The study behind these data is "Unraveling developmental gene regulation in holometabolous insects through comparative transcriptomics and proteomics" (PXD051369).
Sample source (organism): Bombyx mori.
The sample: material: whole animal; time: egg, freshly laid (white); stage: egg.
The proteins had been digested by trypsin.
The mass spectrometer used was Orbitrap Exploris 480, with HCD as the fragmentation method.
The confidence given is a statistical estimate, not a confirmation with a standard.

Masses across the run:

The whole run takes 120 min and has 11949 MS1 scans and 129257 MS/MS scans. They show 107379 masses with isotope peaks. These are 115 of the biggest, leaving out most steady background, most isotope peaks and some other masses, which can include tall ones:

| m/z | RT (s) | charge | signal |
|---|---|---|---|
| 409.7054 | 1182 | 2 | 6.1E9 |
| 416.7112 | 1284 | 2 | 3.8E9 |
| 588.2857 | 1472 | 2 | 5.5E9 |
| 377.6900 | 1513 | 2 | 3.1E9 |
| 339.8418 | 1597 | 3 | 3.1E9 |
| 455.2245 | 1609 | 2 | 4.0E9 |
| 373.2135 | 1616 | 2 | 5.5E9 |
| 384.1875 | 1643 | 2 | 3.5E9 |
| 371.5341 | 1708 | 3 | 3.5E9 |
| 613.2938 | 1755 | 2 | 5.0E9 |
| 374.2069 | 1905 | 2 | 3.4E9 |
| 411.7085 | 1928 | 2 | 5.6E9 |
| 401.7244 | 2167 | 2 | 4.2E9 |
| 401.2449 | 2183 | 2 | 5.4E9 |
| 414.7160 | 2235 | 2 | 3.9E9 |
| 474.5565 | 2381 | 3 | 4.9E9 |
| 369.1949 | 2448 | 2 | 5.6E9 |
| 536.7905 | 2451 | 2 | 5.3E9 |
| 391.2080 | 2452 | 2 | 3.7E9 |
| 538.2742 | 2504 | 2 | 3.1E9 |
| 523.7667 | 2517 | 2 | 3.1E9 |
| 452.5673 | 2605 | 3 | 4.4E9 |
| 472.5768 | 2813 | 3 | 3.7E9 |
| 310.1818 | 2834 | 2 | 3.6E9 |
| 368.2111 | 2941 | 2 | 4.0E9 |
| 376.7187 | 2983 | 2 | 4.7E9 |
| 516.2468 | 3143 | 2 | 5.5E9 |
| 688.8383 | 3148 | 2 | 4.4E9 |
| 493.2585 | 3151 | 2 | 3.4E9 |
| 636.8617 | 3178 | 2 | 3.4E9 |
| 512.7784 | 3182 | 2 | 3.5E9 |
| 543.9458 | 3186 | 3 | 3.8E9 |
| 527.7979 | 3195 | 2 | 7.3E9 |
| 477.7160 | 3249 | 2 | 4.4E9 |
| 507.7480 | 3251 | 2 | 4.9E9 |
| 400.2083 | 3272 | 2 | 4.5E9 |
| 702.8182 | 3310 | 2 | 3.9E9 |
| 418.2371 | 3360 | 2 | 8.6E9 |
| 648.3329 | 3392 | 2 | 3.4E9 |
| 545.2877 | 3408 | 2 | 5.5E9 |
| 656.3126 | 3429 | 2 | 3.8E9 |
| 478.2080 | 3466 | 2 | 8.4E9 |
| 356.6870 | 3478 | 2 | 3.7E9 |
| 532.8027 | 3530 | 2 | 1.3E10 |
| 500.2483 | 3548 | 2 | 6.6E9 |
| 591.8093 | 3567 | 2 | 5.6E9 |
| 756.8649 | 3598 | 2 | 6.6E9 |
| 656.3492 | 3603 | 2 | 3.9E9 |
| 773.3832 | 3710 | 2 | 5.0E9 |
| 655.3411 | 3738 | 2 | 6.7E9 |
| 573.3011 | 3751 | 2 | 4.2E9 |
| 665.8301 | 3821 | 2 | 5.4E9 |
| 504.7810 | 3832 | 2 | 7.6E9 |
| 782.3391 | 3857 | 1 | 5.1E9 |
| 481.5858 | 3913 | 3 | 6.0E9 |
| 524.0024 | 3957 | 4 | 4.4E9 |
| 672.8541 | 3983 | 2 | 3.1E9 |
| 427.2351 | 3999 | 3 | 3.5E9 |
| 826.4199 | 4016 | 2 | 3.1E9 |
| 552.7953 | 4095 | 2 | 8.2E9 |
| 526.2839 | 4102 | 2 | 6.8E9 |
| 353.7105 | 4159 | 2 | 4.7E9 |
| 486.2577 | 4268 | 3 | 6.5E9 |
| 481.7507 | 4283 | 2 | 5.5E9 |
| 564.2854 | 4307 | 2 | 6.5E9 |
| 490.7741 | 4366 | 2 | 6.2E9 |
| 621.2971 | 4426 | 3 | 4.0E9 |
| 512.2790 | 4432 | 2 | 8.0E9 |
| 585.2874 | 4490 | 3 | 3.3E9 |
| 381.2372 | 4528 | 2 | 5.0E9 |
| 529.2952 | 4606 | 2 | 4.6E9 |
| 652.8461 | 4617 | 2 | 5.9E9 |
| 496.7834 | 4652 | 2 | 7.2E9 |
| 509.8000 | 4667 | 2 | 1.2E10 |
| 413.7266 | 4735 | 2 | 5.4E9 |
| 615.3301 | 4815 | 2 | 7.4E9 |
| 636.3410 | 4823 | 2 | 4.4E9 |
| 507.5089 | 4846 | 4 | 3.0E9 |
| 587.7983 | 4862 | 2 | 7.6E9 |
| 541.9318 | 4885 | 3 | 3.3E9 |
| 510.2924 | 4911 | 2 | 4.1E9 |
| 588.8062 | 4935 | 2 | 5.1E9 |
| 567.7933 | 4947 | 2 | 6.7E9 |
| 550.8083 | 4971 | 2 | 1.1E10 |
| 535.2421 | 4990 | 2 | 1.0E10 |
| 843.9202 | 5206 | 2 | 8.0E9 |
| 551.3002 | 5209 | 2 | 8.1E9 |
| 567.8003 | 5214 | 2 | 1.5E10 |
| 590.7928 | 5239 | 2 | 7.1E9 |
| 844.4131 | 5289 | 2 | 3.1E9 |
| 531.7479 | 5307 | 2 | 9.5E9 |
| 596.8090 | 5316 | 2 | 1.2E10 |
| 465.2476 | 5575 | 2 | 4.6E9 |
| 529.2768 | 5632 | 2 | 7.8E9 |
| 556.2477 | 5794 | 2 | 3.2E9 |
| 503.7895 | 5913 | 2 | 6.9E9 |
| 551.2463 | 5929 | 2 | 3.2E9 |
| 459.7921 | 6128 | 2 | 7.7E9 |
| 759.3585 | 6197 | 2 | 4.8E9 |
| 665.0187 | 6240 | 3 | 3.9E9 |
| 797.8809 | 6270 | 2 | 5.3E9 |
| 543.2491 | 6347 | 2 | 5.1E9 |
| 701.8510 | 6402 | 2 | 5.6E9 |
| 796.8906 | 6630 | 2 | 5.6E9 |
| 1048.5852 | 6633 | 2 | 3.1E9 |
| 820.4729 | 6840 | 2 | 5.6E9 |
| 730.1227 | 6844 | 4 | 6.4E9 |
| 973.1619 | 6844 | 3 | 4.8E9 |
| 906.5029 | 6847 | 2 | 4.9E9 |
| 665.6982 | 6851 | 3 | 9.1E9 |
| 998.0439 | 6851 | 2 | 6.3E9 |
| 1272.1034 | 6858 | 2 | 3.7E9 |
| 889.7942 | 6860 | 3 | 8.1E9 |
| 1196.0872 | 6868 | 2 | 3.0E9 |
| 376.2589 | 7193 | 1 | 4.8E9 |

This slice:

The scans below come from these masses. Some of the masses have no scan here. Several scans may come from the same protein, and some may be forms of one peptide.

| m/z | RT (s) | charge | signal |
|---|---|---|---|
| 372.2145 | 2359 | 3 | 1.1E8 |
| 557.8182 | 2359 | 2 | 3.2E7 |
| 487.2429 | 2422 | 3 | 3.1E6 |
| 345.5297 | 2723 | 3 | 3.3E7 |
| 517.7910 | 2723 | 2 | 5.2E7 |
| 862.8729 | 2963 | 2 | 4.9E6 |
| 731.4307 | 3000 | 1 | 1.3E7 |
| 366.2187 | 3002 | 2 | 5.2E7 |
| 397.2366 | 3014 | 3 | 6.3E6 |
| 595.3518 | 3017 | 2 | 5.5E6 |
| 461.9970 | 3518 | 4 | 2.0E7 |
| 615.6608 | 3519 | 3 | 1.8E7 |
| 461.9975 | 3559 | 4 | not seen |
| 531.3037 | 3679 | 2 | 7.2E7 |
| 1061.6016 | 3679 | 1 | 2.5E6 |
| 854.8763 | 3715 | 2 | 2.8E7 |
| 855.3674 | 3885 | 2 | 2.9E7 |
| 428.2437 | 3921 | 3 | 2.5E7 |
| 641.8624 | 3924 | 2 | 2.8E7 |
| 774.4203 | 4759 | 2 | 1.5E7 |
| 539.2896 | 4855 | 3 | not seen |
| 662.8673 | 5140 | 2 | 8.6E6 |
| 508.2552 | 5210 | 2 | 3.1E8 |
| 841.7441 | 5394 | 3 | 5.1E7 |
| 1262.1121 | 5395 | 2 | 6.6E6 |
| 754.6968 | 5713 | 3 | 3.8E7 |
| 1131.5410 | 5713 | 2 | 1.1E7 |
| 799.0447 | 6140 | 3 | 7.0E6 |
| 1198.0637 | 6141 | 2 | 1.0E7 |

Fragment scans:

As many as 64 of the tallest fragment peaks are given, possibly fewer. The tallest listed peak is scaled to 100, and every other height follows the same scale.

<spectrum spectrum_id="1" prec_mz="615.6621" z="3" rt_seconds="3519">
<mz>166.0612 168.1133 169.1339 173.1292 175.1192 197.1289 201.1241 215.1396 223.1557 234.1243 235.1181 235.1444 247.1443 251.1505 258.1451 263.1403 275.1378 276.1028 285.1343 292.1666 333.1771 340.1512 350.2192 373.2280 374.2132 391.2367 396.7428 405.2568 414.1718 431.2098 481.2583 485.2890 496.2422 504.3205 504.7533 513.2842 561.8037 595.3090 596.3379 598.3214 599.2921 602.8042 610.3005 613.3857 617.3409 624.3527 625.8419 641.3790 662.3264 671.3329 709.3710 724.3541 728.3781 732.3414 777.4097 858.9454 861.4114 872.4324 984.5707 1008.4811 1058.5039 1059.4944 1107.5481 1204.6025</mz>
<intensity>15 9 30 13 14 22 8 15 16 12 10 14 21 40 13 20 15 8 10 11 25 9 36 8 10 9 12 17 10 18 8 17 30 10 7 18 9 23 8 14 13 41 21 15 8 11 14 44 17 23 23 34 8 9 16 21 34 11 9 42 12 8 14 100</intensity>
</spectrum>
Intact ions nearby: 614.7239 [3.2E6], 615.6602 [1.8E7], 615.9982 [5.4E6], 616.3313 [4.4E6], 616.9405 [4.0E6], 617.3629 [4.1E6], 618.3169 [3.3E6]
Candidate sequences:
- KYVLHPVFHEVYGEK, 99%
Protein: Transferrin (692564, O97158)
Annotation: {"y3": 333.1771, "y4": 496.2422, "y5": 595.3090, "y6": 724.3541, "y7": 861.4114, "y7 2+": 431.2098, "y8": 1008.4811, "y9": 1107.5481, "y10": 1204.6025, "y10 2+": 602.8042, "y11 2+": 671.3329, "y13 2+": 777.4097, "y14 2+": 858.9454, "b2": 292.1666, "b3": 391.2367, "b4": 504.3205, "b5": 641.3790, "b8": 984.5707, "b10 2+": 625.8419, "y2-H2O": 258.1451, "y11-H2O 2+": 662.3264, "b2-NH3": 275.1378, "b3-H2O": 373.2280, "b3-NH3": 374.2132, "b5-NH3": 624.3527, "a5": 613.3857, "internal PV-CO": 169.1339, "internal PV": 197.1289, "internal LH-CO": 223.1557, "internal HP": 235.1181, "internal YV-CO": 235.1444, "internal VF": 247.1443, "internal LH": 251.1505, "internal YV": 263.1403, "internal FH": 285.1343, "internal VLH": 350.2192, "internal HPVF": 481.2583, "internal YVLH": 513.2842, "internal PVFHE": 610.3005, "internal PVFHEV": 709.3710}

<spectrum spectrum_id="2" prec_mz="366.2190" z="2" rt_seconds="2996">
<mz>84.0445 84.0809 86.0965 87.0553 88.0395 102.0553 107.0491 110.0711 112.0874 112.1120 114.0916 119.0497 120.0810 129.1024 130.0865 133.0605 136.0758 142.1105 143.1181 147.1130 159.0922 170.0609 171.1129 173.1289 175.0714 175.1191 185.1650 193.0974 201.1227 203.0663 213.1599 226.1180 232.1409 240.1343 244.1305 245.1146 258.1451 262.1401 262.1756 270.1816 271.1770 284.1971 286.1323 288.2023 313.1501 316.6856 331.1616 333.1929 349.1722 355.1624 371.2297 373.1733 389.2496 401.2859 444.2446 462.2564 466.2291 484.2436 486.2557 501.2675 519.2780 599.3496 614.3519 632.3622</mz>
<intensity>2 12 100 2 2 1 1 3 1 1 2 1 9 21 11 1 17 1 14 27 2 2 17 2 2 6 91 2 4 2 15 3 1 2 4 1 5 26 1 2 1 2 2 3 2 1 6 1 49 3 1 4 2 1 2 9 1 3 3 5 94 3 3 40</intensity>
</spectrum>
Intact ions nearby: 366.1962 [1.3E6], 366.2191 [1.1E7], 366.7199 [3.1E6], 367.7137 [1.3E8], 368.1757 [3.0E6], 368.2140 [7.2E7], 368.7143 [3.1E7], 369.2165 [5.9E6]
Candidate sequences:
- VLGLSDK, 95%
Protein: Transferrin (692564, O97158)
Annotation: {"y1": 147.1130, "y2": 262.1401, "y3": 349.1722, "y4": 462.2564, "y5": 519.2780, "y6": 632.3622, "y6 2+": 316.6856, "b2": 213.1599, "b3": 270.1816, "y1-H2O": 129.1024, "y1-NH3": 130.0865, "y2-H2O": 244.1305, "y2-NH3": 245.1146, "y3-H2O": 331.1616, "y4-H2O": 444.2446, "y5-H2O": 501.2675, "y6-H2O": 614.3519, "a2": 185.1650, "internal LG-CO": 143.1181, "internal LG": 171.1129, "internal LS-CO": 173.1289, "internal SD-CO": 175.0714, "internal LS": 201.1227, "internal SD": 203.0663, "internal GLS-H2O": 240.1343, "internal GLS": 258.1451, "internal LGL": 284.1971, "internal LGLS": 371.2297, "internal GLSD": 373.1733, "imm K-NH3": 84.0809, "imm L/I": 86.0965, "imm D": 88.0395}

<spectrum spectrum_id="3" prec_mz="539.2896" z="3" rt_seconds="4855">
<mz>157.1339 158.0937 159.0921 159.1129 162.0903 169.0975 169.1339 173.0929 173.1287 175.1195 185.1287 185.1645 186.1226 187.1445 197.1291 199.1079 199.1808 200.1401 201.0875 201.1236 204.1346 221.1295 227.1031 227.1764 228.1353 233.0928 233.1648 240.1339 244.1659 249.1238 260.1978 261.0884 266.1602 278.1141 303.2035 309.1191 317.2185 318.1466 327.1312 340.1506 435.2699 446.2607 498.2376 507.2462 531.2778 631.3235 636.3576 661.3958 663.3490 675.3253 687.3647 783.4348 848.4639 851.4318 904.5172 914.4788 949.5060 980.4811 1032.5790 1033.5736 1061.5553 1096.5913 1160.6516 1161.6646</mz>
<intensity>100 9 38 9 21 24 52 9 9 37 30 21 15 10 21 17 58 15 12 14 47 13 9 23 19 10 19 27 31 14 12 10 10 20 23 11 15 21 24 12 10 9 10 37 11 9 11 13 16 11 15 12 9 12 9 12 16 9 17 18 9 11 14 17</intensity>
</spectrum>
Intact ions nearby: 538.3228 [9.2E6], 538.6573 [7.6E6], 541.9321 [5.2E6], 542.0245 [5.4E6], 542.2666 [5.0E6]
Candidate sequences:
- ALSTFFTK[+57.0215]SC[+57.0215]IVGK, 90%
Protein: Transferrin (692564, O97158)
Annotation: {"y2": 204.1346, "y3": 303.2035, "y6": 663.3490, "y7": 848.4639, "y8": 949.5060, "y9": 1096.5913, "b2": 185.1287, "y2-H2O": 186.1226, "a2": 157.1339, "a3": 244.1659}

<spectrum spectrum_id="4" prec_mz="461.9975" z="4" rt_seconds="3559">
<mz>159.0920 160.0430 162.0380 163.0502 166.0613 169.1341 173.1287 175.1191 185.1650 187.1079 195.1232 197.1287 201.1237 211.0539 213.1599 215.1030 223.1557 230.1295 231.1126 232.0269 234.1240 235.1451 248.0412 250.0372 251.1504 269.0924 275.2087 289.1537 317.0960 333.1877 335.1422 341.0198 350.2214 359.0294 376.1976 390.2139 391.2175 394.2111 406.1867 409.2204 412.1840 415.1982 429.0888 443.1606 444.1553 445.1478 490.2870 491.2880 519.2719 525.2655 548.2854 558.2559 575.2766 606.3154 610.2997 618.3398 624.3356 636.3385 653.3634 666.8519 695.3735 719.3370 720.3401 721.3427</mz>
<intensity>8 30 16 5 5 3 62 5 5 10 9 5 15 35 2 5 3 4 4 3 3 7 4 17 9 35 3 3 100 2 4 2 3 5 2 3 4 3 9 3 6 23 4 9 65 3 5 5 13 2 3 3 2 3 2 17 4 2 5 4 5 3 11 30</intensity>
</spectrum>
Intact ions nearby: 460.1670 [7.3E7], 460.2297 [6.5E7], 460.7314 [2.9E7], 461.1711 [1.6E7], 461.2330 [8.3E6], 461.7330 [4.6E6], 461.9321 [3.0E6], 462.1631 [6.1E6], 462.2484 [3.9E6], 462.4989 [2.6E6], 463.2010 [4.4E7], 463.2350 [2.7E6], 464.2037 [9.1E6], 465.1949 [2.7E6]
Candidate sequences:
- YVLHPVFHEVYGEKK, 60%
Protein: Transferrin (692564, O97158), if the peptide is right
Annotation: {"y2": 275.2087, "y5": 624.3356, "y11 2+": 666.8519, "y5-H2O": 606.3154, "a2": 235.1451}

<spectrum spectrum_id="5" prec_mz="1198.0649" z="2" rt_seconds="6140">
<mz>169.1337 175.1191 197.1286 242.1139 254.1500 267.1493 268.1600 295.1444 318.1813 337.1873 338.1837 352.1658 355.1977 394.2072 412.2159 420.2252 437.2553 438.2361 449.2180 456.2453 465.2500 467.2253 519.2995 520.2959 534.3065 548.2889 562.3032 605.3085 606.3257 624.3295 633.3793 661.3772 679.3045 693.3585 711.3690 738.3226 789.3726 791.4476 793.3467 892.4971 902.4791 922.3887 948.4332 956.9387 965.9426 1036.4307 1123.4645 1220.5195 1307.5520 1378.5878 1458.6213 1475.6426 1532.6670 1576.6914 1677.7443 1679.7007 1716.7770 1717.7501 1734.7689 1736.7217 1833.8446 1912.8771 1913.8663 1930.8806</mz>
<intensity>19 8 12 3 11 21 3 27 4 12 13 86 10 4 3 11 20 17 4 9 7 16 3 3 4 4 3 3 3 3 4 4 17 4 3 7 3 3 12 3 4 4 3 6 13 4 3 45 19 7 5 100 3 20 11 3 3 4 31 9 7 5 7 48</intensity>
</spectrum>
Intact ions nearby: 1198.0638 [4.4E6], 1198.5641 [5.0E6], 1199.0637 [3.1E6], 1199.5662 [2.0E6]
Candidate sequences:
- FFGLPVGTTPASPSNENPDEYR, 99%
Protein: Transferrin (692564, O97158)
Annotation: {"y1": 175.1191, "y2": 338.1837, "y3": 467.2253, "y5": 679.3045, "y6": 793.3467, "y7": 922.3887, "y8": 1036.4307, "y9": 1123.4645, "y10": 1220.5195, "y11": 1307.5520, "y12": 1378.5878, "y13": 1475.6426, "y13 2+": 738.3226, "y14": 1576.6914, "y15": 1677.7443, "y16": 1734.7689, "y18": 1930.8806, "y18 2+": 965.9426, "b2": 295.1444, "b3": 352.1658, "b4": 465.2500, "b5": 562.3032, "b6": 661.3772, "y3-H2O": 449.2180, "y13-NH3": 1458.6213, "y18-H2O": 1912.8771, "y18-NH3": 1913.8663, "y18-H2O 2+": 956.9387, "b9-H2O": 902.4791, "a2": 267.1493, "a4": 437.2553, "a5": 534.3065, "a6": 633.3793, "internal PV-CO": 169.1337, "internal PV": 197.1286, "internal PVG": 254.1500, "internal FGL": 318.1813, "internal PVGT": 355.1977, "internal PVGTT": 456.2453}

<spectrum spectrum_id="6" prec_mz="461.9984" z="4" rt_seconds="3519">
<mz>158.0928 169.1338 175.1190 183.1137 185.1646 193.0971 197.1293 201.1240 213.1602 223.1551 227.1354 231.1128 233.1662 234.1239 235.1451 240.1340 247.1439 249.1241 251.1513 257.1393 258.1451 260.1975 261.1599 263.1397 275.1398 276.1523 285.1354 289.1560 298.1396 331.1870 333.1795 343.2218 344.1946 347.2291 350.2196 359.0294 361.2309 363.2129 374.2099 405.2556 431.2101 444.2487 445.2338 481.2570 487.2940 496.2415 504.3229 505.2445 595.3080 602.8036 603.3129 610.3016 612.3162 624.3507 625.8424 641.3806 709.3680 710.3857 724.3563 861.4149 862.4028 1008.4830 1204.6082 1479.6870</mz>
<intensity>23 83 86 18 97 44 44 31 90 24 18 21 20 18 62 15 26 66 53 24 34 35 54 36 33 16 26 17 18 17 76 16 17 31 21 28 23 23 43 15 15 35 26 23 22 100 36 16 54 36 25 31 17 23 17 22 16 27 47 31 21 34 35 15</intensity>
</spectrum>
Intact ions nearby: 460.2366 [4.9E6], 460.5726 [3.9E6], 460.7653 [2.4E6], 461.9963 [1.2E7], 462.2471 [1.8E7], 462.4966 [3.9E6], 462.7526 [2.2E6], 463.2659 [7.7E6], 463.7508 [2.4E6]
The same neutral mass as scan 1, at another charge and at about the same time. Shared peaks include that scan's y4, y5, y6, y7, y7 2+, y8, y10 and y10 2+.
Candidate sequences:
- KYVLHPVFHEVYGEK, 99%
Protein: Transferrin (692564, O97158)
Annotation: {"y2": 276.1523, "y3": 333.1795, "y4": 496.2415, "y5": 595.3080, "y6": 724.3563, "y7": 861.4149, "y7 2+": 431.2101, "y8": 1008.4830, "y10": 1204.6082, "y10 2+": 602.8036, "b4": 504.3229, "b5": 641.3806, "b10 2+": 625.8424, "y2-H2O": 258.1451, "y5-H2O 2+": 289.1560, "b2-NH3": 275.1398, "b3-NH3": 374.2099, "b4-NH3": 487.2940, "b5-NH3": 624.3507, "internal VLH": 350.2196, "internal HPVF": 481.2570, "internal PVFHE": 610.3016, "internal PVFHEV": 709.3680}

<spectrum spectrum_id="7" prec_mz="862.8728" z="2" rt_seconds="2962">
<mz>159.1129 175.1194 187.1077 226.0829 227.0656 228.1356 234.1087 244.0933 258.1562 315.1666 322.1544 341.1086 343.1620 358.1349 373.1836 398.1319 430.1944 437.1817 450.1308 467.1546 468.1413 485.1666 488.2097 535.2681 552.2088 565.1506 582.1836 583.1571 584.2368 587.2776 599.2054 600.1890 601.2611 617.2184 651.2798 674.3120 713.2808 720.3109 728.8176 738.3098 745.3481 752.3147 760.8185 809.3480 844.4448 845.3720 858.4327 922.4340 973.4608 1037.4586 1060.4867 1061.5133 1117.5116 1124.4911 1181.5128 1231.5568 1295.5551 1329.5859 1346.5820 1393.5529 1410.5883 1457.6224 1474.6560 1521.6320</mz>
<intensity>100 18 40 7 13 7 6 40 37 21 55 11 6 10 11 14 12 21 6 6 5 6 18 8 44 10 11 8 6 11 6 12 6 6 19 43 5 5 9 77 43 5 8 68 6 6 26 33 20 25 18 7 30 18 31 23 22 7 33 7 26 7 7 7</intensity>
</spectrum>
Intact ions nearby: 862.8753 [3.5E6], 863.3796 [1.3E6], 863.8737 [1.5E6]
Candidate sequences:
- SVQDNGSDLASVDDM[+15.9949]R, 99%
Protein: Transferrin (692564, O97158)
Annotation: {"y1": 175.1194, "y2": 322.1544, "y3": 437.1817, "y4": 552.2088, "y5": 651.2798, "y6": 738.3098, "y7": 809.3480, "y8": 922.4340, "y9": 1037.4586, "y10": 1124.4911, "y11": 1181.5128, "y12": 1295.5551, "y13": 1410.5883, "b2": 187.1077, "b3": 315.1666, "b4": 430.1944, "b6": 601.2611, "y2-CH4SO": 258.1562, "y3-CH4SO": 373.1836, "y4-CH4SO": 488.2097, "y5-CH4SO": 587.2776, "y6-CH4SO": 674.3120, "y7-CH4SO": 745.3481, "y8-CH4SO": 858.4327, "y9-CH4SO": 973.4608, "y10-CH4SO": 1060.4867, "y11-CH4SO": 1117.5116, "y12-CH4SO": 1231.5568, "y13-CH4SO": 1346.5820, "y13-NH3": 1393.5529, "y14-H2O 2+": 760.8185, "b6-NH3": 584.2368, "a2": 159.1129, "internal VQ": 228.1356, "internal QD": 244.0933, "internal VQD": 343.1620, "internal QDN": 358.1349}

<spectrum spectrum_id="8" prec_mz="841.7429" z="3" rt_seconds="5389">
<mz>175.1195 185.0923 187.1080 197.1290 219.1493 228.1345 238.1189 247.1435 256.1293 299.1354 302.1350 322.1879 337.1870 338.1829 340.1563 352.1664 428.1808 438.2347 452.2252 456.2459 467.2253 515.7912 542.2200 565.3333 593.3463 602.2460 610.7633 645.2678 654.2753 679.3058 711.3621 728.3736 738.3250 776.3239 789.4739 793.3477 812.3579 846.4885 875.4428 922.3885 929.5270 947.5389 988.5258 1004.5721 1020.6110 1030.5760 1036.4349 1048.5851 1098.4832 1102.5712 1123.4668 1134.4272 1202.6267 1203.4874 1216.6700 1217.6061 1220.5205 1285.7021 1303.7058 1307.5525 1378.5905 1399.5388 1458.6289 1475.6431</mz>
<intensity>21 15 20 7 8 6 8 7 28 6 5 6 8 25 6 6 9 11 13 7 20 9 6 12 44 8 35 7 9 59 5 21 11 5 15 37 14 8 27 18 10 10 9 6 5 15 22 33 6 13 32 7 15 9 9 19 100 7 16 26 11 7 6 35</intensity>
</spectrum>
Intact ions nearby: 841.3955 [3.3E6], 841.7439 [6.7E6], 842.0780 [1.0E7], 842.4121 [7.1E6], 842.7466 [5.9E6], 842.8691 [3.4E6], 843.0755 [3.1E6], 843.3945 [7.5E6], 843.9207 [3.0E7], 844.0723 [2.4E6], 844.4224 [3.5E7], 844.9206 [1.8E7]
Compared with scan 5, the neutral mass is about 128.09 Da heavier. Shared peaks include that scan's y7, y8, y9, y10, y11, y12, y13 and y13 2+. Moved by the same mass: that scan's b4 to 593.3463 (b5 here), b6 to 789.4739 (b7 here).
Candidate sequences:
- KFFGLPVGTTPASPSNENPDEYR, 99%
Protein: Transferrin (692564, O97158)
Annotation: {"y1": 175.1195, "y2": 338.1829, "y3": 467.2253, "y5": 679.3058, "y5 2+": 340.1563, "y6": 793.3477, "y7": 922.3885, "y8": 1036.4349, "y9": 1123.4668, "y10": 1220.5205, "y10 2+": 610.7633, "y11": 1307.5525, "y11 2+": 654.2753, "y12": 1378.5905, "y13": 1475.6431, "y13 2+": 738.3250, "b5": 593.3463, "b7": 789.4739, "b8": 846.4885, "b9": 947.5389, "b10": 1048.5851, "b12": 1216.6700, "b13": 1303.7058, "y6-NH3": 776.3239, "y10-NH3": 1203.4874, "y10-NH3 2+": 602.2460, "y11-H2O 2+": 645.2678, "y13-NH3": 1458.6289, "b6-NH3 2+": 337.1870, "b9-H2O": 929.5270, "b10-H2O": 1030.5760, "b10-H2O 2+": 515.7912, "b13-H2O": 1285.7021, "internal SP": 185.0923, "internal PV": 197.1290, "internal PAS-H2O": 238.1189, "internal PAS": 256.1293, "internal PSN": 299.1354, "internal FFG": 352.1664, "internal PSNE": 428.1808, "internal PVGTT": 456.2459, "internal PSNEN": 542.2200}

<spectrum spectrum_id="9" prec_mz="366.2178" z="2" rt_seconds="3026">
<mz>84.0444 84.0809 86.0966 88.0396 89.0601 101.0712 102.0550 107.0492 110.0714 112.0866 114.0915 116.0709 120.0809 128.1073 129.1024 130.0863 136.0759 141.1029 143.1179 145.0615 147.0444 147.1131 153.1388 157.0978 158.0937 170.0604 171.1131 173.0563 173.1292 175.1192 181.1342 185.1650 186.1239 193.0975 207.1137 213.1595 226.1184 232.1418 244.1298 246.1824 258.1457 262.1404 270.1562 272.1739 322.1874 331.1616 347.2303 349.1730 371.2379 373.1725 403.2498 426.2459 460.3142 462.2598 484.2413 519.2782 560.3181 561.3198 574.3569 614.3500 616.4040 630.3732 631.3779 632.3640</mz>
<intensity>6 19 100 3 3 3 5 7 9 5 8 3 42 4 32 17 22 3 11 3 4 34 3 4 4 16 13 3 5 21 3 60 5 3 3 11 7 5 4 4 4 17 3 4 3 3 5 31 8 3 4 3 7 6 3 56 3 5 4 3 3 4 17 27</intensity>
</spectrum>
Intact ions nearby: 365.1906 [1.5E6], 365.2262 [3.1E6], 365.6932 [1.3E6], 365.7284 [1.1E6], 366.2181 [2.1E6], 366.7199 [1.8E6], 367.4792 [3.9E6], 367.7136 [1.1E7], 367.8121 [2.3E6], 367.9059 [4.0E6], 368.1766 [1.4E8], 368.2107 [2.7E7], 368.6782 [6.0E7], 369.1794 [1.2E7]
Same precursor as scan 2. The peaks in common include scan 2's b2, y1, y2, y3, y4, y5 and y6.
Candidate sequences:
- VLGLSDK, 98%
Protein: Transferrin (692564, O97158)
Annotation: {"y1": 147.1131, "y2": 262.1404, "y3": 349.1730, "y4": 462.2598, "y5": 519.2782, "y6": 632.3640, "b2": 213.1595, "y1-H2O": 129.1024, "y1-NH3": 130.0863, "y2-H2O": 244.1298, "y3-H2O": 331.1616, "y6-H2O": 614.3500, "a2": 185.1650, "internal LG-CO": 143.1179, "internal LG": 171.1131, "internal GLS": 258.1457, "internal GLSD": 373.1725, "imm K-NH3": 84.0809, "imm L/I": 86.0966, "imm D": 88.0396}

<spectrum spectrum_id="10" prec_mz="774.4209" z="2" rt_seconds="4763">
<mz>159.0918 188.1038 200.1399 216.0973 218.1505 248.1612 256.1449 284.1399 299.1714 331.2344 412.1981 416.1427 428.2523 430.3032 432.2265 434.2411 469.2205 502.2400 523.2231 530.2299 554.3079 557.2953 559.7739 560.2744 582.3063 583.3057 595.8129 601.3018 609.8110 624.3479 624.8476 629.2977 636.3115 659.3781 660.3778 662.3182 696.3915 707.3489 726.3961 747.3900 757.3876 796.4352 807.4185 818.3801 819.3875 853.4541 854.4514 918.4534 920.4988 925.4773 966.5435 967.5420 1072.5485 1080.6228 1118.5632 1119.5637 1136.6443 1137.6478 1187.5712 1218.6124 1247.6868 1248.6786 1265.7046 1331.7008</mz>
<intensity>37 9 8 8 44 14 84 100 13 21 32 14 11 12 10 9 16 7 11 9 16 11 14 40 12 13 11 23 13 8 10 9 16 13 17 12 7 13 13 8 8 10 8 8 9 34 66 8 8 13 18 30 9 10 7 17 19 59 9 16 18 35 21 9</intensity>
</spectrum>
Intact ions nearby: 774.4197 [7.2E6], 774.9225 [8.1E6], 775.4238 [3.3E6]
Candidate sequences:
- PWQGLIGHNDVLAK, 99%
Protein: Transferrin (692564, O97158)
Annotation: {"y2": 218.1505, "y3": 331.2344, "y4": 430.3032, "y6": 659.3781, "y7": 796.4352, "y8": 853.4541, "y9": 966.5435, "y11": 1136.6443, "b2": 284.1399, "b3": 412.1981, "b4": 469.2205, "b5": 582.3063, "b10 2+": 559.7739, "y2-H2O": 200.1399, "y12-NH3": 1247.6868, "y12-NH3 2+": 624.3479, "a2": 256.1449, "a5": 554.3079, "internal QGL": 299.1714, "imm W": 159.0918, "y12-NH3 2+ 13C": 624.8476}

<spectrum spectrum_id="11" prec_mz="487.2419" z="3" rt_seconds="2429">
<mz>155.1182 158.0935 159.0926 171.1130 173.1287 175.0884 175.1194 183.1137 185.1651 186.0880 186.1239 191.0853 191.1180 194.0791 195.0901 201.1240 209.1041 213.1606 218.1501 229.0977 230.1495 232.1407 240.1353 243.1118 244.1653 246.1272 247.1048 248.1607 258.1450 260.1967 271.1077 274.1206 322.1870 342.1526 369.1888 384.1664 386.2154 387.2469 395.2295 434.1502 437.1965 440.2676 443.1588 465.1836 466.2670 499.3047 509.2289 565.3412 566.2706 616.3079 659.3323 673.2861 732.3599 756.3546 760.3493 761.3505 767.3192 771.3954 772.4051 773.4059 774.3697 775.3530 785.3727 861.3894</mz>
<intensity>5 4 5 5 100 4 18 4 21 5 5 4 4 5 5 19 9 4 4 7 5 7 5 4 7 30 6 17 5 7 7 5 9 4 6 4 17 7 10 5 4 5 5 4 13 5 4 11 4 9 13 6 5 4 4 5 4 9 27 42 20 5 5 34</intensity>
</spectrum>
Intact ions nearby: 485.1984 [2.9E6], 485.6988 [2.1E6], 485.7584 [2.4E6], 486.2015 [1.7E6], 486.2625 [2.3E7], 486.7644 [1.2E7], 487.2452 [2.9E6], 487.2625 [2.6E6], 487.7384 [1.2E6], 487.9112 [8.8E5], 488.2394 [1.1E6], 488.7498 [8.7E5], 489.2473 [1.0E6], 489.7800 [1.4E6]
Candidate sequences:
- C[+57.0215]LAHNNGQVAFTK, 90%
Protein: Transferrin (692564, O97158)
Annotation: {"y2": 248.1607, "y3": 395.2295, "y4": 466.2670, "b2": 274.1206, "b7": 767.3192, "b7 2+": 384.1664, "y2-H2O": 230.1495, "a2": 246.1272}

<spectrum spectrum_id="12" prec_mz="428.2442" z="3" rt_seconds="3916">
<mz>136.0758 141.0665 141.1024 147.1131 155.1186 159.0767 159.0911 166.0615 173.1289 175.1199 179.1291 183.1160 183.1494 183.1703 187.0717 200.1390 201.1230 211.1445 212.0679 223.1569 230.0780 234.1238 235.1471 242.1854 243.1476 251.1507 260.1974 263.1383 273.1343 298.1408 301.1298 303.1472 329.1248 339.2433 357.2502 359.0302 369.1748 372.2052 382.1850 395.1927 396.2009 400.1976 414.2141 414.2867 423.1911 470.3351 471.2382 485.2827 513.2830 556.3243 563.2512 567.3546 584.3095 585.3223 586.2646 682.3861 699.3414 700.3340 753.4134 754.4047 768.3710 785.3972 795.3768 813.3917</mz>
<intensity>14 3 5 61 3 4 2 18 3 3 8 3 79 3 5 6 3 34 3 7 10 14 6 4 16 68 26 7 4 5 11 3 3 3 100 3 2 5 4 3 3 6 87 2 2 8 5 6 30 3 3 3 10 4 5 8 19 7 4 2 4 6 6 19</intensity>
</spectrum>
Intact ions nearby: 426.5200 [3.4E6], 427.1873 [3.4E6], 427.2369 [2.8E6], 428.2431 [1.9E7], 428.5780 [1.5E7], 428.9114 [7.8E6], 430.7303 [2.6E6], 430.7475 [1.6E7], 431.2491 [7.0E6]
Candidate sequences:
- IHYVADNIPIK, 99%
Protein: Transferrin (692564, O97158)
Annotation: {"y1": 147.1131, "y2": 260.1974, "y3": 357.2502, "y3 2+": 179.1291, "y4": 470.3351, "y10 2+": 585.3223, "b2": 251.1507, "b3": 414.2141, "b4": 513.2830, "b6": 699.3414, "b7": 813.3917, "y2-H2O": 242.1854, "y5-NH3": 567.3546, "y7-NH3": 753.4134, "b3-H2O": 396.2009, "b7-H2O": 795.3768, "a2": 223.1569, "a7": 785.3972, "internal AD-CO": 159.0767, "internal IP-CO": 183.1494, "internal AD": 187.0717, "internal IP": 211.1445, "internal DN": 230.0780, "internal YV": 263.1383, "internal HY-CO": 273.1343, "internal HY": 301.1298, "internal HYV": 400.1976, "internal HYVA": 471.2382, "imm Y": 136.0758}

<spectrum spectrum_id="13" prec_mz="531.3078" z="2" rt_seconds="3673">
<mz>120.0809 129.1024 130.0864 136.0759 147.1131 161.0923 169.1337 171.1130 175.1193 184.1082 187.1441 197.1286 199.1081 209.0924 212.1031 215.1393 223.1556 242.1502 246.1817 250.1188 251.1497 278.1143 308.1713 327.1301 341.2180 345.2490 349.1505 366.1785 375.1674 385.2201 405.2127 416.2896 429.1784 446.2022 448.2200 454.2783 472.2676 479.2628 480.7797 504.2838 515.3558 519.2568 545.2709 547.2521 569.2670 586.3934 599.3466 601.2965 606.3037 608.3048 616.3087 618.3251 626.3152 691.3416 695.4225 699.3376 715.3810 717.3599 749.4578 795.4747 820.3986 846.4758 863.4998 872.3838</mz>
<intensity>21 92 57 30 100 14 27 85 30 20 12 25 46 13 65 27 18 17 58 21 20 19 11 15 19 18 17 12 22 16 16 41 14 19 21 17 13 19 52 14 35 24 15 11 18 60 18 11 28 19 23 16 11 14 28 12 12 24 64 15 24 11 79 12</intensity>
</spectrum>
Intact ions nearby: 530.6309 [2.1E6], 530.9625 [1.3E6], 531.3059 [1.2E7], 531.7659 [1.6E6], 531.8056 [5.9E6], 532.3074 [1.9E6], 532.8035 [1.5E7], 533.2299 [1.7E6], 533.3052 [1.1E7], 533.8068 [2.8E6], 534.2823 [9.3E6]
Candidate sequences:
- TPNYAVAVVK, 90%
Protein: Transferrin (692564, O97158)
Annotation: {"y1": 147.1131, "y2": 246.1817, "y3": 345.2490, "y4": 416.2896, "y5": 515.3558, "y6": 586.3934, "y7": 749.4578, "y8": 863.4998, "y9 2+": 480.7797, "b2": 199.1081, "b5": 547.2521, "b7": 717.3599, "y1-H2O": 129.1024, "y1-NH3": 130.0864, "y8-NH3": 846.4758, "y9-NH3 2+": 472.2676, "a2": 171.1130, "a5": 519.2568, "internal PN-CO": 184.1082, "internal PN": 212.1031, "internal AVA": 242.1502, "internal NY-CO": 250.1188, "internal NY": 278.1143, "internal AVAV": 341.2180, "internal NYA": 349.1505, "internal PNY": 375.1674, "internal YAVA": 405.2127, "internal PNYA": 446.2022, "internal NYAV": 448.2200, "internal PNYAV": 545.2709, "internal PNYAVA": 616.3087, "imm Y": 136.0759}
Further peaks fit a co-eluting peptide: HIDLETSPVTIHTK (3+), giving b2 251.1497, b3 366.1785, y3 385.2201, b4 479.2628, b5 608.3048, y7 795.4747

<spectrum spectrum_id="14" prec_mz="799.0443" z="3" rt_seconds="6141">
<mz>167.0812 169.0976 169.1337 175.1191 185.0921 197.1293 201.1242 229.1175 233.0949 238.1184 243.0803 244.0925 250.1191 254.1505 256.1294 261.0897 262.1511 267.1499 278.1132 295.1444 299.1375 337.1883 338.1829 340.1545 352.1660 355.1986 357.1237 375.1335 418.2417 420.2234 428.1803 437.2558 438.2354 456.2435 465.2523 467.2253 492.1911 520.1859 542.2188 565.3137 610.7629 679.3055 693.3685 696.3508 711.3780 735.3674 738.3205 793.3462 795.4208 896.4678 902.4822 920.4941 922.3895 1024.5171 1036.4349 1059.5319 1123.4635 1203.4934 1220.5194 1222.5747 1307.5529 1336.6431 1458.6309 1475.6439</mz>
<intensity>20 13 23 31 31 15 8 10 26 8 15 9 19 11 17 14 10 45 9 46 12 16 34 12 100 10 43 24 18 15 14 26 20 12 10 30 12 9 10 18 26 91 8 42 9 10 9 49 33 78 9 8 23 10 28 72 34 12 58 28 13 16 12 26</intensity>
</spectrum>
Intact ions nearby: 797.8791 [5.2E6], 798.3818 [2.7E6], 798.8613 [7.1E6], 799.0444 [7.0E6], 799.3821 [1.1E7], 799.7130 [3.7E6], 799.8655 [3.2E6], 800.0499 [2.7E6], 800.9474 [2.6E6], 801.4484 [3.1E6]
Same neutral mass as scan 5, in a different charge state and at about the same time. The peaks in common include scan 5's y6, y7, y8, y9, y10, y11, y13 and y13 2+.
Candidate sequences:
- FFGLPVGTTPASPSNENPDEYR, 99%
Protein: Transferrin (692564, O97158)
Annotation: {"y1": 175.1191, "y2": 338.1829, "y3": 467.2253, "y5": 679.3055, "y5 2+": 340.1545, "y6": 793.3462, "y7": 922.3895, "y8": 1036.4349, "y9": 1123.4635, "y10": 1220.5194, "y10 2+": 610.7629, "y11": 1307.5529, "y13": 1475.6439, "y13 2+": 738.3205, "b2": 295.1444, "b3": 352.1660, "b4": 465.2523, "b9": 920.4941, "y10-NH3": 1203.4934, "b9-H2O": 902.4822, "a2": 267.1499, "a4": 437.2558, "internal SP-H2O": 167.0812, "internal PA": 169.0976, "internal PV-CO": 169.1337, "internal SP": 185.0921, "internal PV": 197.1293, "internal PAS-H2O": 238.1184, "internal NE": 244.0925, "internal PVG": 254.1505, "internal PAS": 256.1294, "internal PSN": 299.1375, "internal PVGT": 355.1986, "internal PSNE": 428.1803, "internal PVGTT": 456.2435, "internal PSNEN": 542.2188}
Further peaks fit a co-eluting peptide: EMNYYTVMFGVSR (2+), giving b2 261.0897, y2 262.1511, b3 375.1335, y4 418.2417, y5 565.3137, y6 696.3508, y7 795.4208, y8 896.4678, y9 1059.5319, y11 1336.6431

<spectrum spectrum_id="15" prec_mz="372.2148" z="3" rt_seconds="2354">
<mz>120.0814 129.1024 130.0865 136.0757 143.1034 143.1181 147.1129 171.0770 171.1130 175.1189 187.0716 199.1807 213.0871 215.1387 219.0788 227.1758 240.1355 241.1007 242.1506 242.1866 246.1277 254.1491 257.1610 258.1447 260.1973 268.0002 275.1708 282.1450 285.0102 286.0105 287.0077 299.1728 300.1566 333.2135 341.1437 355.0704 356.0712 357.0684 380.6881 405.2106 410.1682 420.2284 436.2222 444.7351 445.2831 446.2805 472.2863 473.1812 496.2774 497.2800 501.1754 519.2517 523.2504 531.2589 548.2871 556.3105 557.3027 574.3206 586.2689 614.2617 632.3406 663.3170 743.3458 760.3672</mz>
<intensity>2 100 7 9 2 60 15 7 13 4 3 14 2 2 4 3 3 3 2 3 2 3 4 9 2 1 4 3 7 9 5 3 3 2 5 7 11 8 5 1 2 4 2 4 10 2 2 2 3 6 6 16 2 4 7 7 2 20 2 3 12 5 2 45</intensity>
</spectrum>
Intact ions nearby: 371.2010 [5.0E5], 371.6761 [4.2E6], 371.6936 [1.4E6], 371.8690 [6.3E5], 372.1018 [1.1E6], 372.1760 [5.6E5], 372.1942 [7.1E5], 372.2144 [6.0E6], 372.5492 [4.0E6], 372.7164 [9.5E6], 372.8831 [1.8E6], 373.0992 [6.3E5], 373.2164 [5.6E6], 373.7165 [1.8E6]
Candidate sequences:
- IIKPDQC[+57.0215]IK, 99%
Protein: Transferrin (692564, O97158)
Annotation: {"y1": 147.1129, "y2": 260.1973, "y3": 420.2284, "y4": 548.2871, "y5": 663.3170, "y6": 760.3672, "y6 2+": 380.6881, "y7 2+": 444.7351, "b2": 227.1758, "y1-H2O": 129.1024, "y1-NH3": 130.0865, "y2-H2O": 242.1866, "y4-NH3": 531.2589, "y6-NH3": 743.3458, "y7-NH3 2+": 436.2222, "b5-H2O 2+": 275.1708, "a2": 199.1807, "internal PDQ": 341.1437, "internal PDQC[+57.0215]": 501.1754, "internal PDQC[+57.0215]I": 614.2617}

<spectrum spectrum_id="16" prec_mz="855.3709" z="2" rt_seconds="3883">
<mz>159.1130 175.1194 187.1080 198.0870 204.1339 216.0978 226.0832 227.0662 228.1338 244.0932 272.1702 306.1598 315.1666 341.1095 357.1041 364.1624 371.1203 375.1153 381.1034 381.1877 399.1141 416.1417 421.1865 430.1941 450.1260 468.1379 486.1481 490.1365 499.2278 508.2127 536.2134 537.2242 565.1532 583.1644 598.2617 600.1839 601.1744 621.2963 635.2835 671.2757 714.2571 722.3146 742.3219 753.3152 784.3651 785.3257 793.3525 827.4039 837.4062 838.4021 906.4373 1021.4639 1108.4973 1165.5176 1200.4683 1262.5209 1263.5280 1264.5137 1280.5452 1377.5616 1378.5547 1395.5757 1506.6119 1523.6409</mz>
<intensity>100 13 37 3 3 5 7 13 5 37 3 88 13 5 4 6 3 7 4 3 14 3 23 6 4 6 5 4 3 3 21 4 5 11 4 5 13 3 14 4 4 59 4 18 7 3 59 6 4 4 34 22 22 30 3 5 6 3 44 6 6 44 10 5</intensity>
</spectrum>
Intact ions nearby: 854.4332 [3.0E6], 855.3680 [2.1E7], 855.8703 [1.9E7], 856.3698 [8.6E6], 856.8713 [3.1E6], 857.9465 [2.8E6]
Compared with scan 7, the neutral mass is about 15.00 Da lighter. Recurring here: scan 7's b2, b3, b4 and y1. Shifted by that mass: scan 7's y12 to 1280.5452, y13 to 1395.5757.
Candidate sequences:
- SVQDN[+0.9840]GSDLASVDDMR, 99%
Protein: Transferrin (692564, O97158)
Annotation: {"y1": 175.1194, "y2": 306.1598, "y3": 421.1865, "y4": 536.2134, "y5": 635.2835, "y6": 722.3146, "y7": 793.3525, "y8": 906.4373, "y9": 1021.4639, "y10": 1108.4973, "y11": 1165.5176, "y12": 1280.5452, "y13": 1395.5757, "y14": 1523.6409, "b2": 187.1080, "b3": 315.1666, "b4": 430.1941, "y12-NH3": 1263.5280, "y13-H2O": 1377.5616, "y13-NH3": 1378.5547, "y14-NH3": 1506.6119, "y14-H2O 2+": 753.3152, "a2": 159.1130, "internal QD-CO": 216.0978, "internal VQ": 228.1338, "internal QD": 244.0932, "internal DN[+0.9840]GS": 375.1153, "internal QDN[+0.9840]G": 416.1417}

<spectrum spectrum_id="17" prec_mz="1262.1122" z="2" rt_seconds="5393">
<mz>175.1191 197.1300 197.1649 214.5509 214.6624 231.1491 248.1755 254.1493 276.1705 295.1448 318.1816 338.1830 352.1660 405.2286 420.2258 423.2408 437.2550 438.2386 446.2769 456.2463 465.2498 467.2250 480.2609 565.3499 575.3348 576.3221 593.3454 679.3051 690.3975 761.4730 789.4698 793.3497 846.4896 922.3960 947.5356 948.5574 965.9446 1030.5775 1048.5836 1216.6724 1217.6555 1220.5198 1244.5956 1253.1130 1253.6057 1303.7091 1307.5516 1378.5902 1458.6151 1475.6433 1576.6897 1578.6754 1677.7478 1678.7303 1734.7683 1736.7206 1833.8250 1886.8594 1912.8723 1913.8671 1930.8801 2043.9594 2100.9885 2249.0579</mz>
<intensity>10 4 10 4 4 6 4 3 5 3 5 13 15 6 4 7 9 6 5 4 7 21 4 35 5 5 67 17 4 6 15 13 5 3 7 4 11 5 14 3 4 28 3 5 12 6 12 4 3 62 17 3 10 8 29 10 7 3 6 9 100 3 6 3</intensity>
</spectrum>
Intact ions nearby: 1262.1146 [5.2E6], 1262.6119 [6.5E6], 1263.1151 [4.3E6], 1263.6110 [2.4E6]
The same neutral mass as scan 8, in a different charge state and at about the same time. Recurring here: scan 8's y3, y5, y6, y7, y10, y11, y12 and y13.
Candidate sequences:
- KFFGLPVGTTPASPSNENPDEYR, 99%
Protein: Transferrin (692564, O97158)
Annotation: {"y1": 175.1191, "y2": 338.1830, "y3": 467.2250, "y5": 679.3051, "y6": 793.3497, "y7": 922.3960, "y10": 1220.5198, "y11": 1307.5516, "y12": 1378.5902, "y13": 1475.6433, "y14": 1576.6897, "y15": 1677.7478, "y16": 1734.7683, "y17": 1833.8250, "y18": 1930.8801, "y18 2+": 965.9446, "y19": 2043.9594, "y20": 2100.9885, "b2": 276.1705, "b3": 423.2408, "b4": 480.2609, "b5": 593.3454, "b6": 690.3975, "b7": 789.4698, "b8": 846.4896, "b9": 947.5356, "b10": 1048.5836, "b12": 1216.6724, "b13": 1303.7091, "y13-NH3": 1458.6151, "y18-H2O": 1912.8723, "y18-NH3": 1913.8671, "b3-H2O": 405.2286, "b5-H2O": 575.3348, "b5-NH3": 576.3221, "b10-H2O": 1030.5775, "a2": 248.1755, "a5": 565.3499, "a7": 761.4730, "precursor-H2O 2+": 1253.1130, "precursor-NH3 2+": 1253.6057, "internal PV": 197.1300, "internal PVG": 254.1493, "internal FF": 295.1448, "internal FGL": 318.1816, "internal FFG": 352.1660, "internal PVGTT": 456.2463, "internal FFGL": 465.2498}

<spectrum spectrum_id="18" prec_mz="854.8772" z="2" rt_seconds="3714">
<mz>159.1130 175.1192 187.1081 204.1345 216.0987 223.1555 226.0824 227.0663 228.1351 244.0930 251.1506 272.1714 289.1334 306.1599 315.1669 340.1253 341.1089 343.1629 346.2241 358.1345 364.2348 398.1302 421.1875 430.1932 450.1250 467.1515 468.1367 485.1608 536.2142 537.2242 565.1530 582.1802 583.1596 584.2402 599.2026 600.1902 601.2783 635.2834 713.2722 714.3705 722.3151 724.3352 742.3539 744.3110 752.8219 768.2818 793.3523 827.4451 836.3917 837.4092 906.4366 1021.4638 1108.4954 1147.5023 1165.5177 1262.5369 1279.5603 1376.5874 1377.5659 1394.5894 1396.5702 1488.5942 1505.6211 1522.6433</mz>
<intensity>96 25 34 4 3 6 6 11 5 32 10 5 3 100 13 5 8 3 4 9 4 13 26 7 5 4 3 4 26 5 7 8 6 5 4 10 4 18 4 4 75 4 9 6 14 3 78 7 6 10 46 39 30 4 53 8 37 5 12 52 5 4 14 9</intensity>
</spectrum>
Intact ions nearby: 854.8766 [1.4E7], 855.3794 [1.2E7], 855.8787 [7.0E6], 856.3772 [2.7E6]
Compared with scan 16, this peptide measures about 0.99 Da lighter. The peaks in common include scan 16's y4, y5, y6, y7, y8, y9, y10 and y11. Shifted by that mass: that scan's y12 to 1279.5603, y13 to 1394.5894, y14 to 1522.6433.
Candidate sequences:
- SVQDNGSDLASVDDMR, 99%
Protein: Transferrin (692564, O97158)
Annotation: {"y1": 175.1192, "y2": 306.1599, "y3": 421.1875, "y4": 536.2142, "y5": 635.2834, "y6": 722.3151, "y7": 793.3523, "y8": 906.4366, "y9": 1021.4638, "y10": 1108.4954, "y11": 1165.5177, "y12": 1279.5603, "y13": 1394.5894, "y14": 1522.6433, "b2": 187.1081, "b3": 315.1669, "b4": 430.1932, "y2-NH3": 289.1334, "y11-H2O": 1147.5023, "y12-NH3": 1262.5369, "y13-H2O": 1376.5874, "y13-NH3": 1377.5659, "y14-NH3": 1505.6211, "y14-H2O 2+": 752.8219, "a2": 159.1130, "internal QD-CO": 216.0987, "internal VQ": 228.1351, "internal QD": 244.0930, "internal VQD": 343.1629, "internal QDN": 358.1345}

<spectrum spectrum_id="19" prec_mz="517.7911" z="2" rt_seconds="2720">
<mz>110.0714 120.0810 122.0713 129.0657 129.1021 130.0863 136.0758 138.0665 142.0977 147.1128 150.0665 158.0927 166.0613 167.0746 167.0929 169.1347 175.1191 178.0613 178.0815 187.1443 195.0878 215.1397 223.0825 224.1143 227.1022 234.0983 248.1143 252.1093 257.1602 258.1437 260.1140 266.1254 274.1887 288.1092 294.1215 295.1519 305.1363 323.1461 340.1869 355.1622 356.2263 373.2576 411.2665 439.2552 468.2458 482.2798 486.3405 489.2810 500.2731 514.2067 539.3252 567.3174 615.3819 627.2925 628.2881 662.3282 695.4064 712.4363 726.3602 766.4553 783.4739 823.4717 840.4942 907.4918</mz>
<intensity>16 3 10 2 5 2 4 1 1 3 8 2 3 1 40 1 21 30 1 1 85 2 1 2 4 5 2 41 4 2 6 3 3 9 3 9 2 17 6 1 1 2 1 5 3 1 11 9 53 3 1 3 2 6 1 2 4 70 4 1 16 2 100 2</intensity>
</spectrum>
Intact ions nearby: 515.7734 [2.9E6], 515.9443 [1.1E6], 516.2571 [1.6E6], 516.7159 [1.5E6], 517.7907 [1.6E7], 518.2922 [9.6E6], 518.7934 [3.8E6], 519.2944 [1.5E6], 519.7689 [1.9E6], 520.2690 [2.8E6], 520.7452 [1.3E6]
Candidate sequences:
- GHGAPELVVR, 99%
Protein: Transferrin (692564, O97158)
Annotation: {"y1": 175.1191, "y2": 274.1887, "y3": 373.2576, "y4": 486.3405, "y5": 615.3819, "y6": 712.4363, "y7": 783.4739, "y8": 840.4942, "y9 2+": 489.2810, "b2": 195.0878, "b3": 252.1093, "b4": 323.1461, "b7": 662.3282, "y1-NH3": 158.0927, "y2-NH3": 257.1602, "y3-NH3": 356.2263, "y6-NH3": 695.4064, "y8-NH3": 823.4717, "b3-H2O": 234.0983, "b4-H2O": 305.1363, "a2": 167.0929, "a3": 224.1143, "a4": 295.1519, "internal GA": 129.0657, "internal PE": 227.1022, "internal HGA": 266.1254, "internal PEL": 340.1869, "internal GAPE": 355.1622, "internal PELV": 439.2552, "imm H": 110.0714}

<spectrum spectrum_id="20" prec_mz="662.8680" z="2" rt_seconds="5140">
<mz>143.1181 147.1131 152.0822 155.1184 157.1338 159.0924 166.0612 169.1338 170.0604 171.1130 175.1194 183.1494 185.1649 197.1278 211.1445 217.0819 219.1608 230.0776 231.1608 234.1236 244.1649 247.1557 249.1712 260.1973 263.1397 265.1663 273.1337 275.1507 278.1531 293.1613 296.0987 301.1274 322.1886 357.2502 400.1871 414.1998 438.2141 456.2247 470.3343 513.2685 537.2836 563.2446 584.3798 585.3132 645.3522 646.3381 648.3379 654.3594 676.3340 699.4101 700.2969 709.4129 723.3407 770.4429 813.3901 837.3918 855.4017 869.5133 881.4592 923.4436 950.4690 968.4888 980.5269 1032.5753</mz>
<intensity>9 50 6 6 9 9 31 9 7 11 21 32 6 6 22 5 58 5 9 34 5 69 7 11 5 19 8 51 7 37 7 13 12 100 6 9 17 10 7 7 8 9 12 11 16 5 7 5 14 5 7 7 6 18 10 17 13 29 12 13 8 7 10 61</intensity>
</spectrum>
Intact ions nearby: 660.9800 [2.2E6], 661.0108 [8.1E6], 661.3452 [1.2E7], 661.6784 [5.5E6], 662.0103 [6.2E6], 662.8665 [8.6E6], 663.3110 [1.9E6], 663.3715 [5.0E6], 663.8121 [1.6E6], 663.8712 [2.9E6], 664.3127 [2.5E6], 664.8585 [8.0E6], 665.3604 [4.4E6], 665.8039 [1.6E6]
Compared with scan 12, this peptide measures about 42.01 Da heavier. Shared peaks include scan 12's y1, y2, y3 and y4. Moved by the same mass: scan 12's b2 to 293.1613, b3 to 456.2247, b7 to 855.4017.
Candidate sequences:
- [+42.0106]-IHYVADNIPIK, 80%
Protein: Transferrin (692564, O97158), if the peptide is right
Annotation: {"y1": 147.1131, "y2": 260.1973, "y3": 357.2502, "y4": 470.3343, "y5": 584.3798, "y6": 699.4101, "y7": 770.4429, "y8": 869.5133, "y9": 1032.5753, "b2": 293.1613, "b3": 456.2247, "b7": 855.4017, "b8": 968.4888, "b2-H2O": 275.1507, "b3-H2O": 438.2141, "b4-H2O": 537.2836, "b6-H2O": 723.3407, "b7-H2O": 837.3918, "b8-H2O": 950.4690, "a2": 265.1663, "precursor-NH3 2+": 654.3594, "internal VA-CO": 143.1181, "internal VA": 171.1130, "internal IP-CO": 183.1494, "internal IP": 211.1445, "internal DN": 230.0776, "internal YV": 263.1397, "internal HY-CO": 273.1337, "internal HY": 301.1274, "internal ADNI": 414.1998}

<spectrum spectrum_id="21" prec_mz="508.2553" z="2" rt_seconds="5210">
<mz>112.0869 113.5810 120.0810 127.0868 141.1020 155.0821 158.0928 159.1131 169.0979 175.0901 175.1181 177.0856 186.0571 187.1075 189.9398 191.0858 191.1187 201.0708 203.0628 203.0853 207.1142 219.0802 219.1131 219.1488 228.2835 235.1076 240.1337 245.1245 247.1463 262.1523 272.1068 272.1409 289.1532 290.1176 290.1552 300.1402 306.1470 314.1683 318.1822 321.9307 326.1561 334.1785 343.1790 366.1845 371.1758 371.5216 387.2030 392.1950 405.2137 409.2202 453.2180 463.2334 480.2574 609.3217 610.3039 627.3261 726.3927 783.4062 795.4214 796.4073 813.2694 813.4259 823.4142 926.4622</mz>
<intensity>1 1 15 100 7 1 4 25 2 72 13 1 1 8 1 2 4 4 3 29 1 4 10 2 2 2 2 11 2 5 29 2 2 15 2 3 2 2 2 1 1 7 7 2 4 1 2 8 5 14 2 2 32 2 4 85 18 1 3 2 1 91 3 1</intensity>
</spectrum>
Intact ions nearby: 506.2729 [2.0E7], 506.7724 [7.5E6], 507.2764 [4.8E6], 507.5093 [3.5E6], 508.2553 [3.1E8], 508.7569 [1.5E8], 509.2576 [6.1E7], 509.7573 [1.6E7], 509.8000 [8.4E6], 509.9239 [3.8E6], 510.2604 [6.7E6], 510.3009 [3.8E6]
Candidate sequences:
- AMSVFAFSR, 99%
Protein: Transferrin (692564, O97158)
Annotation: {"y1": 175.1181, "y2": 262.1523, "y3": 409.2202, "y4": 480.2574, "y5": 627.3261, "y5 2+": 314.1683, "y6": 726.3927, "y7": 813.4259, "b2": 203.0853, "b3": 290.1176, "y1-NH3": 158.0928, "y2-NH3": 245.1245, "y3-NH3": 392.1950, "y4-NH3": 463.2334, "y5-H2O": 609.3217, "y5-NH3": 610.3039, "y7-H2O": 795.4214, "y7-NH3": 796.4073, "y8-H2O": 926.4622, "b3-H2O": 272.1068, "b4-H2O": 371.1758, "a2": 175.0901, "internal SV-CO": 159.1131, "internal SV-H2O": 169.0979, "internal SV": 187.1075, "internal MS-CO": 191.0858, "internal FA-CO": 191.1187, "internal MS-H2O": 201.0708, "internal FS-CO": 207.1142, "internal MS": 219.0802, "internal FA": 219.1131, "internal VF-CO": 219.1488, "internal FS": 235.1076, "internal VF": 247.1463, "internal AFS": 306.1470, "internal VFA": 318.1822, "internal SVF": 334.1785, "internal FAF": 366.1845, "internal SVFA": 405.2137, "imm R-NH3": 112.0869, "imm F": 120.0810}

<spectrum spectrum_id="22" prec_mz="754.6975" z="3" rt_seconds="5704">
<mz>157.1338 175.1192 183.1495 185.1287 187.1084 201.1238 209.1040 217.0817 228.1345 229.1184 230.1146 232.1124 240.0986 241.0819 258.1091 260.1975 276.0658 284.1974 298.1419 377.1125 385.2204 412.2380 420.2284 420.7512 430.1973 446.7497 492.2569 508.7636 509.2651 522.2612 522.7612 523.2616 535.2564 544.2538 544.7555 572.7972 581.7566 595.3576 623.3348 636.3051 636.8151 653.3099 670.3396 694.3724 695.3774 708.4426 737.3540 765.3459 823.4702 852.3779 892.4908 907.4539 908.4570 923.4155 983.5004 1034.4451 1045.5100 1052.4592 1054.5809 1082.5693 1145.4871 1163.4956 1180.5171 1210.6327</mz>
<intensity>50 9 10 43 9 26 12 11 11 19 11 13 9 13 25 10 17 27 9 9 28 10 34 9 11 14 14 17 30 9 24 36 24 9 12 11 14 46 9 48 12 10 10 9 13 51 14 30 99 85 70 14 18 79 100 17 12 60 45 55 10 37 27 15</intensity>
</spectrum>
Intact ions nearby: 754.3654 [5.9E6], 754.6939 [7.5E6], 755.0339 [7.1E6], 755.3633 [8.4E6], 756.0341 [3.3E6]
Candidate sequences:
- DIRPILDC[+57.0215]VQEASETDC[+57.0215]LK, 99%
Protein: Transferrin (692564, O97158)
Annotation: {"y2": 260.1975, "y3": 420.2284, "y4": 535.2564, "y5": 636.3051, "y6": 765.3459, "y7": 852.3779, "y8": 923.4155, "y9": 1052.4592, "y10": 1180.5171, "b2": 229.1184, "b3": 385.2204, "b5": 595.3576, "b6": 708.4426, "b7": 823.4702, "b7 2+": 412.2380, "b8": 983.5004, "b8 2+": 492.2569, "b9": 1082.5693, "b10": 1210.6327, "b11 2+": 670.3396, "y9-H2O": 1034.4451, "y10-NH3": 1163.4956, "y10-H2O 2+": 581.7566, "a2": 201.1238, "a9": 1054.5809, "internal SE": 217.0817, "internal VQ": 228.1345, "internal QE-CO": 230.1146, "internal QE-H2O": 240.0986, "internal QE": 258.1091, "internal DC[+57.0215]": 276.0658, "internal TDC[+57.0215]": 377.1125}

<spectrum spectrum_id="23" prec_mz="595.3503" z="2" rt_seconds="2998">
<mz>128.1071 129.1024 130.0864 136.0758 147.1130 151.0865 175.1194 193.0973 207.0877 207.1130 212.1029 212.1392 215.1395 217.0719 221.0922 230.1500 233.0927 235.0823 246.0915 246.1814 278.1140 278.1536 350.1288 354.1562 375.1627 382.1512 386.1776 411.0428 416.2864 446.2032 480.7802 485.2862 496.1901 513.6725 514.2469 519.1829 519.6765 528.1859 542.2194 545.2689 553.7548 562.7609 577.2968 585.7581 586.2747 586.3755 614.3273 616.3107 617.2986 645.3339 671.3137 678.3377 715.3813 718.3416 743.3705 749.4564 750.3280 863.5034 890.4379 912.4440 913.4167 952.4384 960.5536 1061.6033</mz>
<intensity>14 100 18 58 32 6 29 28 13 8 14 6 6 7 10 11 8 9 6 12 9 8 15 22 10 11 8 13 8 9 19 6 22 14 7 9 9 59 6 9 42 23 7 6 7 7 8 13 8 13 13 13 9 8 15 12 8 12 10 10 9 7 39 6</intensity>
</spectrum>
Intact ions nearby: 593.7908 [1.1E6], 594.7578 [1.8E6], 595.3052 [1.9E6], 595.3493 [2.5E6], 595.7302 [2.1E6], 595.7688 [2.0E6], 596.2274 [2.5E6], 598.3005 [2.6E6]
Against scan 13, this peptide measures about 128.08 Da heavier. The peaks in common include scan 13's y1, y2, y4, y7, y8 and y9 2+.
Candidate sequences:
- KTPNYAVAVVK, 99%
Protein: Transferrin (692564, O97158)
Annotation: {"y1": 147.1130, "y2": 246.1814, "y4": 416.2864, "y7": 749.4564, "y8": 863.5034, "y9": 960.5536, "y9 2+": 480.7802, "y10": 1061.6033, "b2": 230.1500, "y1-H2O": 129.1024, "y1-NH3": 130.0864, "b2-H2O": 212.1392, "internal PNYA": 446.2032, "internal PNYAV": 545.2689, "internal PNYAVA": 616.3107, "imm Y": 136.0758}

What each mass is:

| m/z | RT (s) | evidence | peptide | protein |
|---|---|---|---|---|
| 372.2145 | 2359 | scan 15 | IIKPDQC[+57.0215]IK | Transferrin (O97158) |
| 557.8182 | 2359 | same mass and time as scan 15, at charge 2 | IIKPDQC[+57.0215]IK | Transferrin (O97158) |
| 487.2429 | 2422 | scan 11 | C[+57.0215]LAHNNGQVAFTK | Transferrin (O97158) |
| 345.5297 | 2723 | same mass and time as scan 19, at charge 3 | GHGAPELVVR | Transferrin (O97158) |
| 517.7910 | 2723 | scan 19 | GHGAPELVVR | Transferrin (O97158) |
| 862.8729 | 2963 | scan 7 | SVQDNGSDLASVDDM[+15.9949]R | Transferrin (O97158) |
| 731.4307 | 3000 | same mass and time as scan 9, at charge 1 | VLGLSDK | Transferrin (O97158) |
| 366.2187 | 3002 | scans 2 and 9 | VLGLSDK | Transferrin (O97158) |
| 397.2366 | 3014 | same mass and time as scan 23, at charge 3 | KTPNYAVAVVK | Transferrin (O97158) |
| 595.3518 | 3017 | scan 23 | KTPNYAVAVVK | Transferrin (O97158) |
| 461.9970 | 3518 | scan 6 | KYVLHPVFHEVYGEK | Transferrin (O97158) |
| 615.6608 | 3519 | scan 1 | KYVLHPVFHEVYGEK | Transferrin (O97158) |
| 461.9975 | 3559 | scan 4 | YVLHPVFHEVYGEKK (uncertain) | Transferrin (O97158), if the peptide is right |
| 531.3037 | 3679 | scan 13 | TPNYAVAVVK | Transferrin (O97158) |
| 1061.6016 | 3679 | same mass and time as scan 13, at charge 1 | TPNYAVAVVK | Transferrin (O97158) |
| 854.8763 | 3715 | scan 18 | SVQDNGSDLASVDDMR | Transferrin (O97158) |
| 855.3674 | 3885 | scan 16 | SVQDN[+0.9840]GSDLASVDDMR | Transferrin (O97158) |
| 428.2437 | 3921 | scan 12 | IHYVADNIPIK | Transferrin (O97158) |
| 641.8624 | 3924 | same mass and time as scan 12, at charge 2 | IHYVADNIPIK | Transferrin (O97158) |
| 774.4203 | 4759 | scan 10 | PWQGLIGHNDVLAK | Transferrin (O97158) |
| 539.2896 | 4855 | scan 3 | ALSTFFTK[+57.0215]SC[+57.0215]IVGK | Transferrin (O97158) |
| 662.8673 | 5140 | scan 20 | [+42.0106]-IHYVADNIPIK (uncertain) | Transferrin (O97158), if the peptide is right |
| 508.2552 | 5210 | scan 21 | AMSVFAFSR | Transferrin (O97158) |
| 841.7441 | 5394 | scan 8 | KFFGLPVGTTPASPSNENPDEYR | Transferrin (O97158) |
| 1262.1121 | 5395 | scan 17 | KFFGLPVGTTPASPSNENPDEYR | Transferrin (O97158) |
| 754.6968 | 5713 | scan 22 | DIRPILDC[+57.0215]VQEASETDC[+57.0215]LK | Transferrin (O97158) |
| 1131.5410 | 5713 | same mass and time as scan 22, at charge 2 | DIRPILDC[+57.0215]VQEASETDC[+57.0215]LK | Transferrin (O97158) |
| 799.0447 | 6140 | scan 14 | FFGLPVGTTPASPSNENPDEYR | Transferrin (O97158) |
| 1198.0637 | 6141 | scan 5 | FFGLPVGTTPASPSNENPDEYR | Transferrin (O97158) |

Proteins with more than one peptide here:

- Scans 1, 2, 3, 5, 6, 7, 8, 9, 10, 11, 12, 13, 14, 15, 16, 17, 18, 19, 21, 22 and 23: 15 peptides of Transferrin (692564, O97158). These scans cover residues 172-185, 228-240, 246-268, 290-303, 329-346, 363-372, 386-429, 436-461 and 500-508 of its 681 residues. Scans 4 and 20 may belong here too.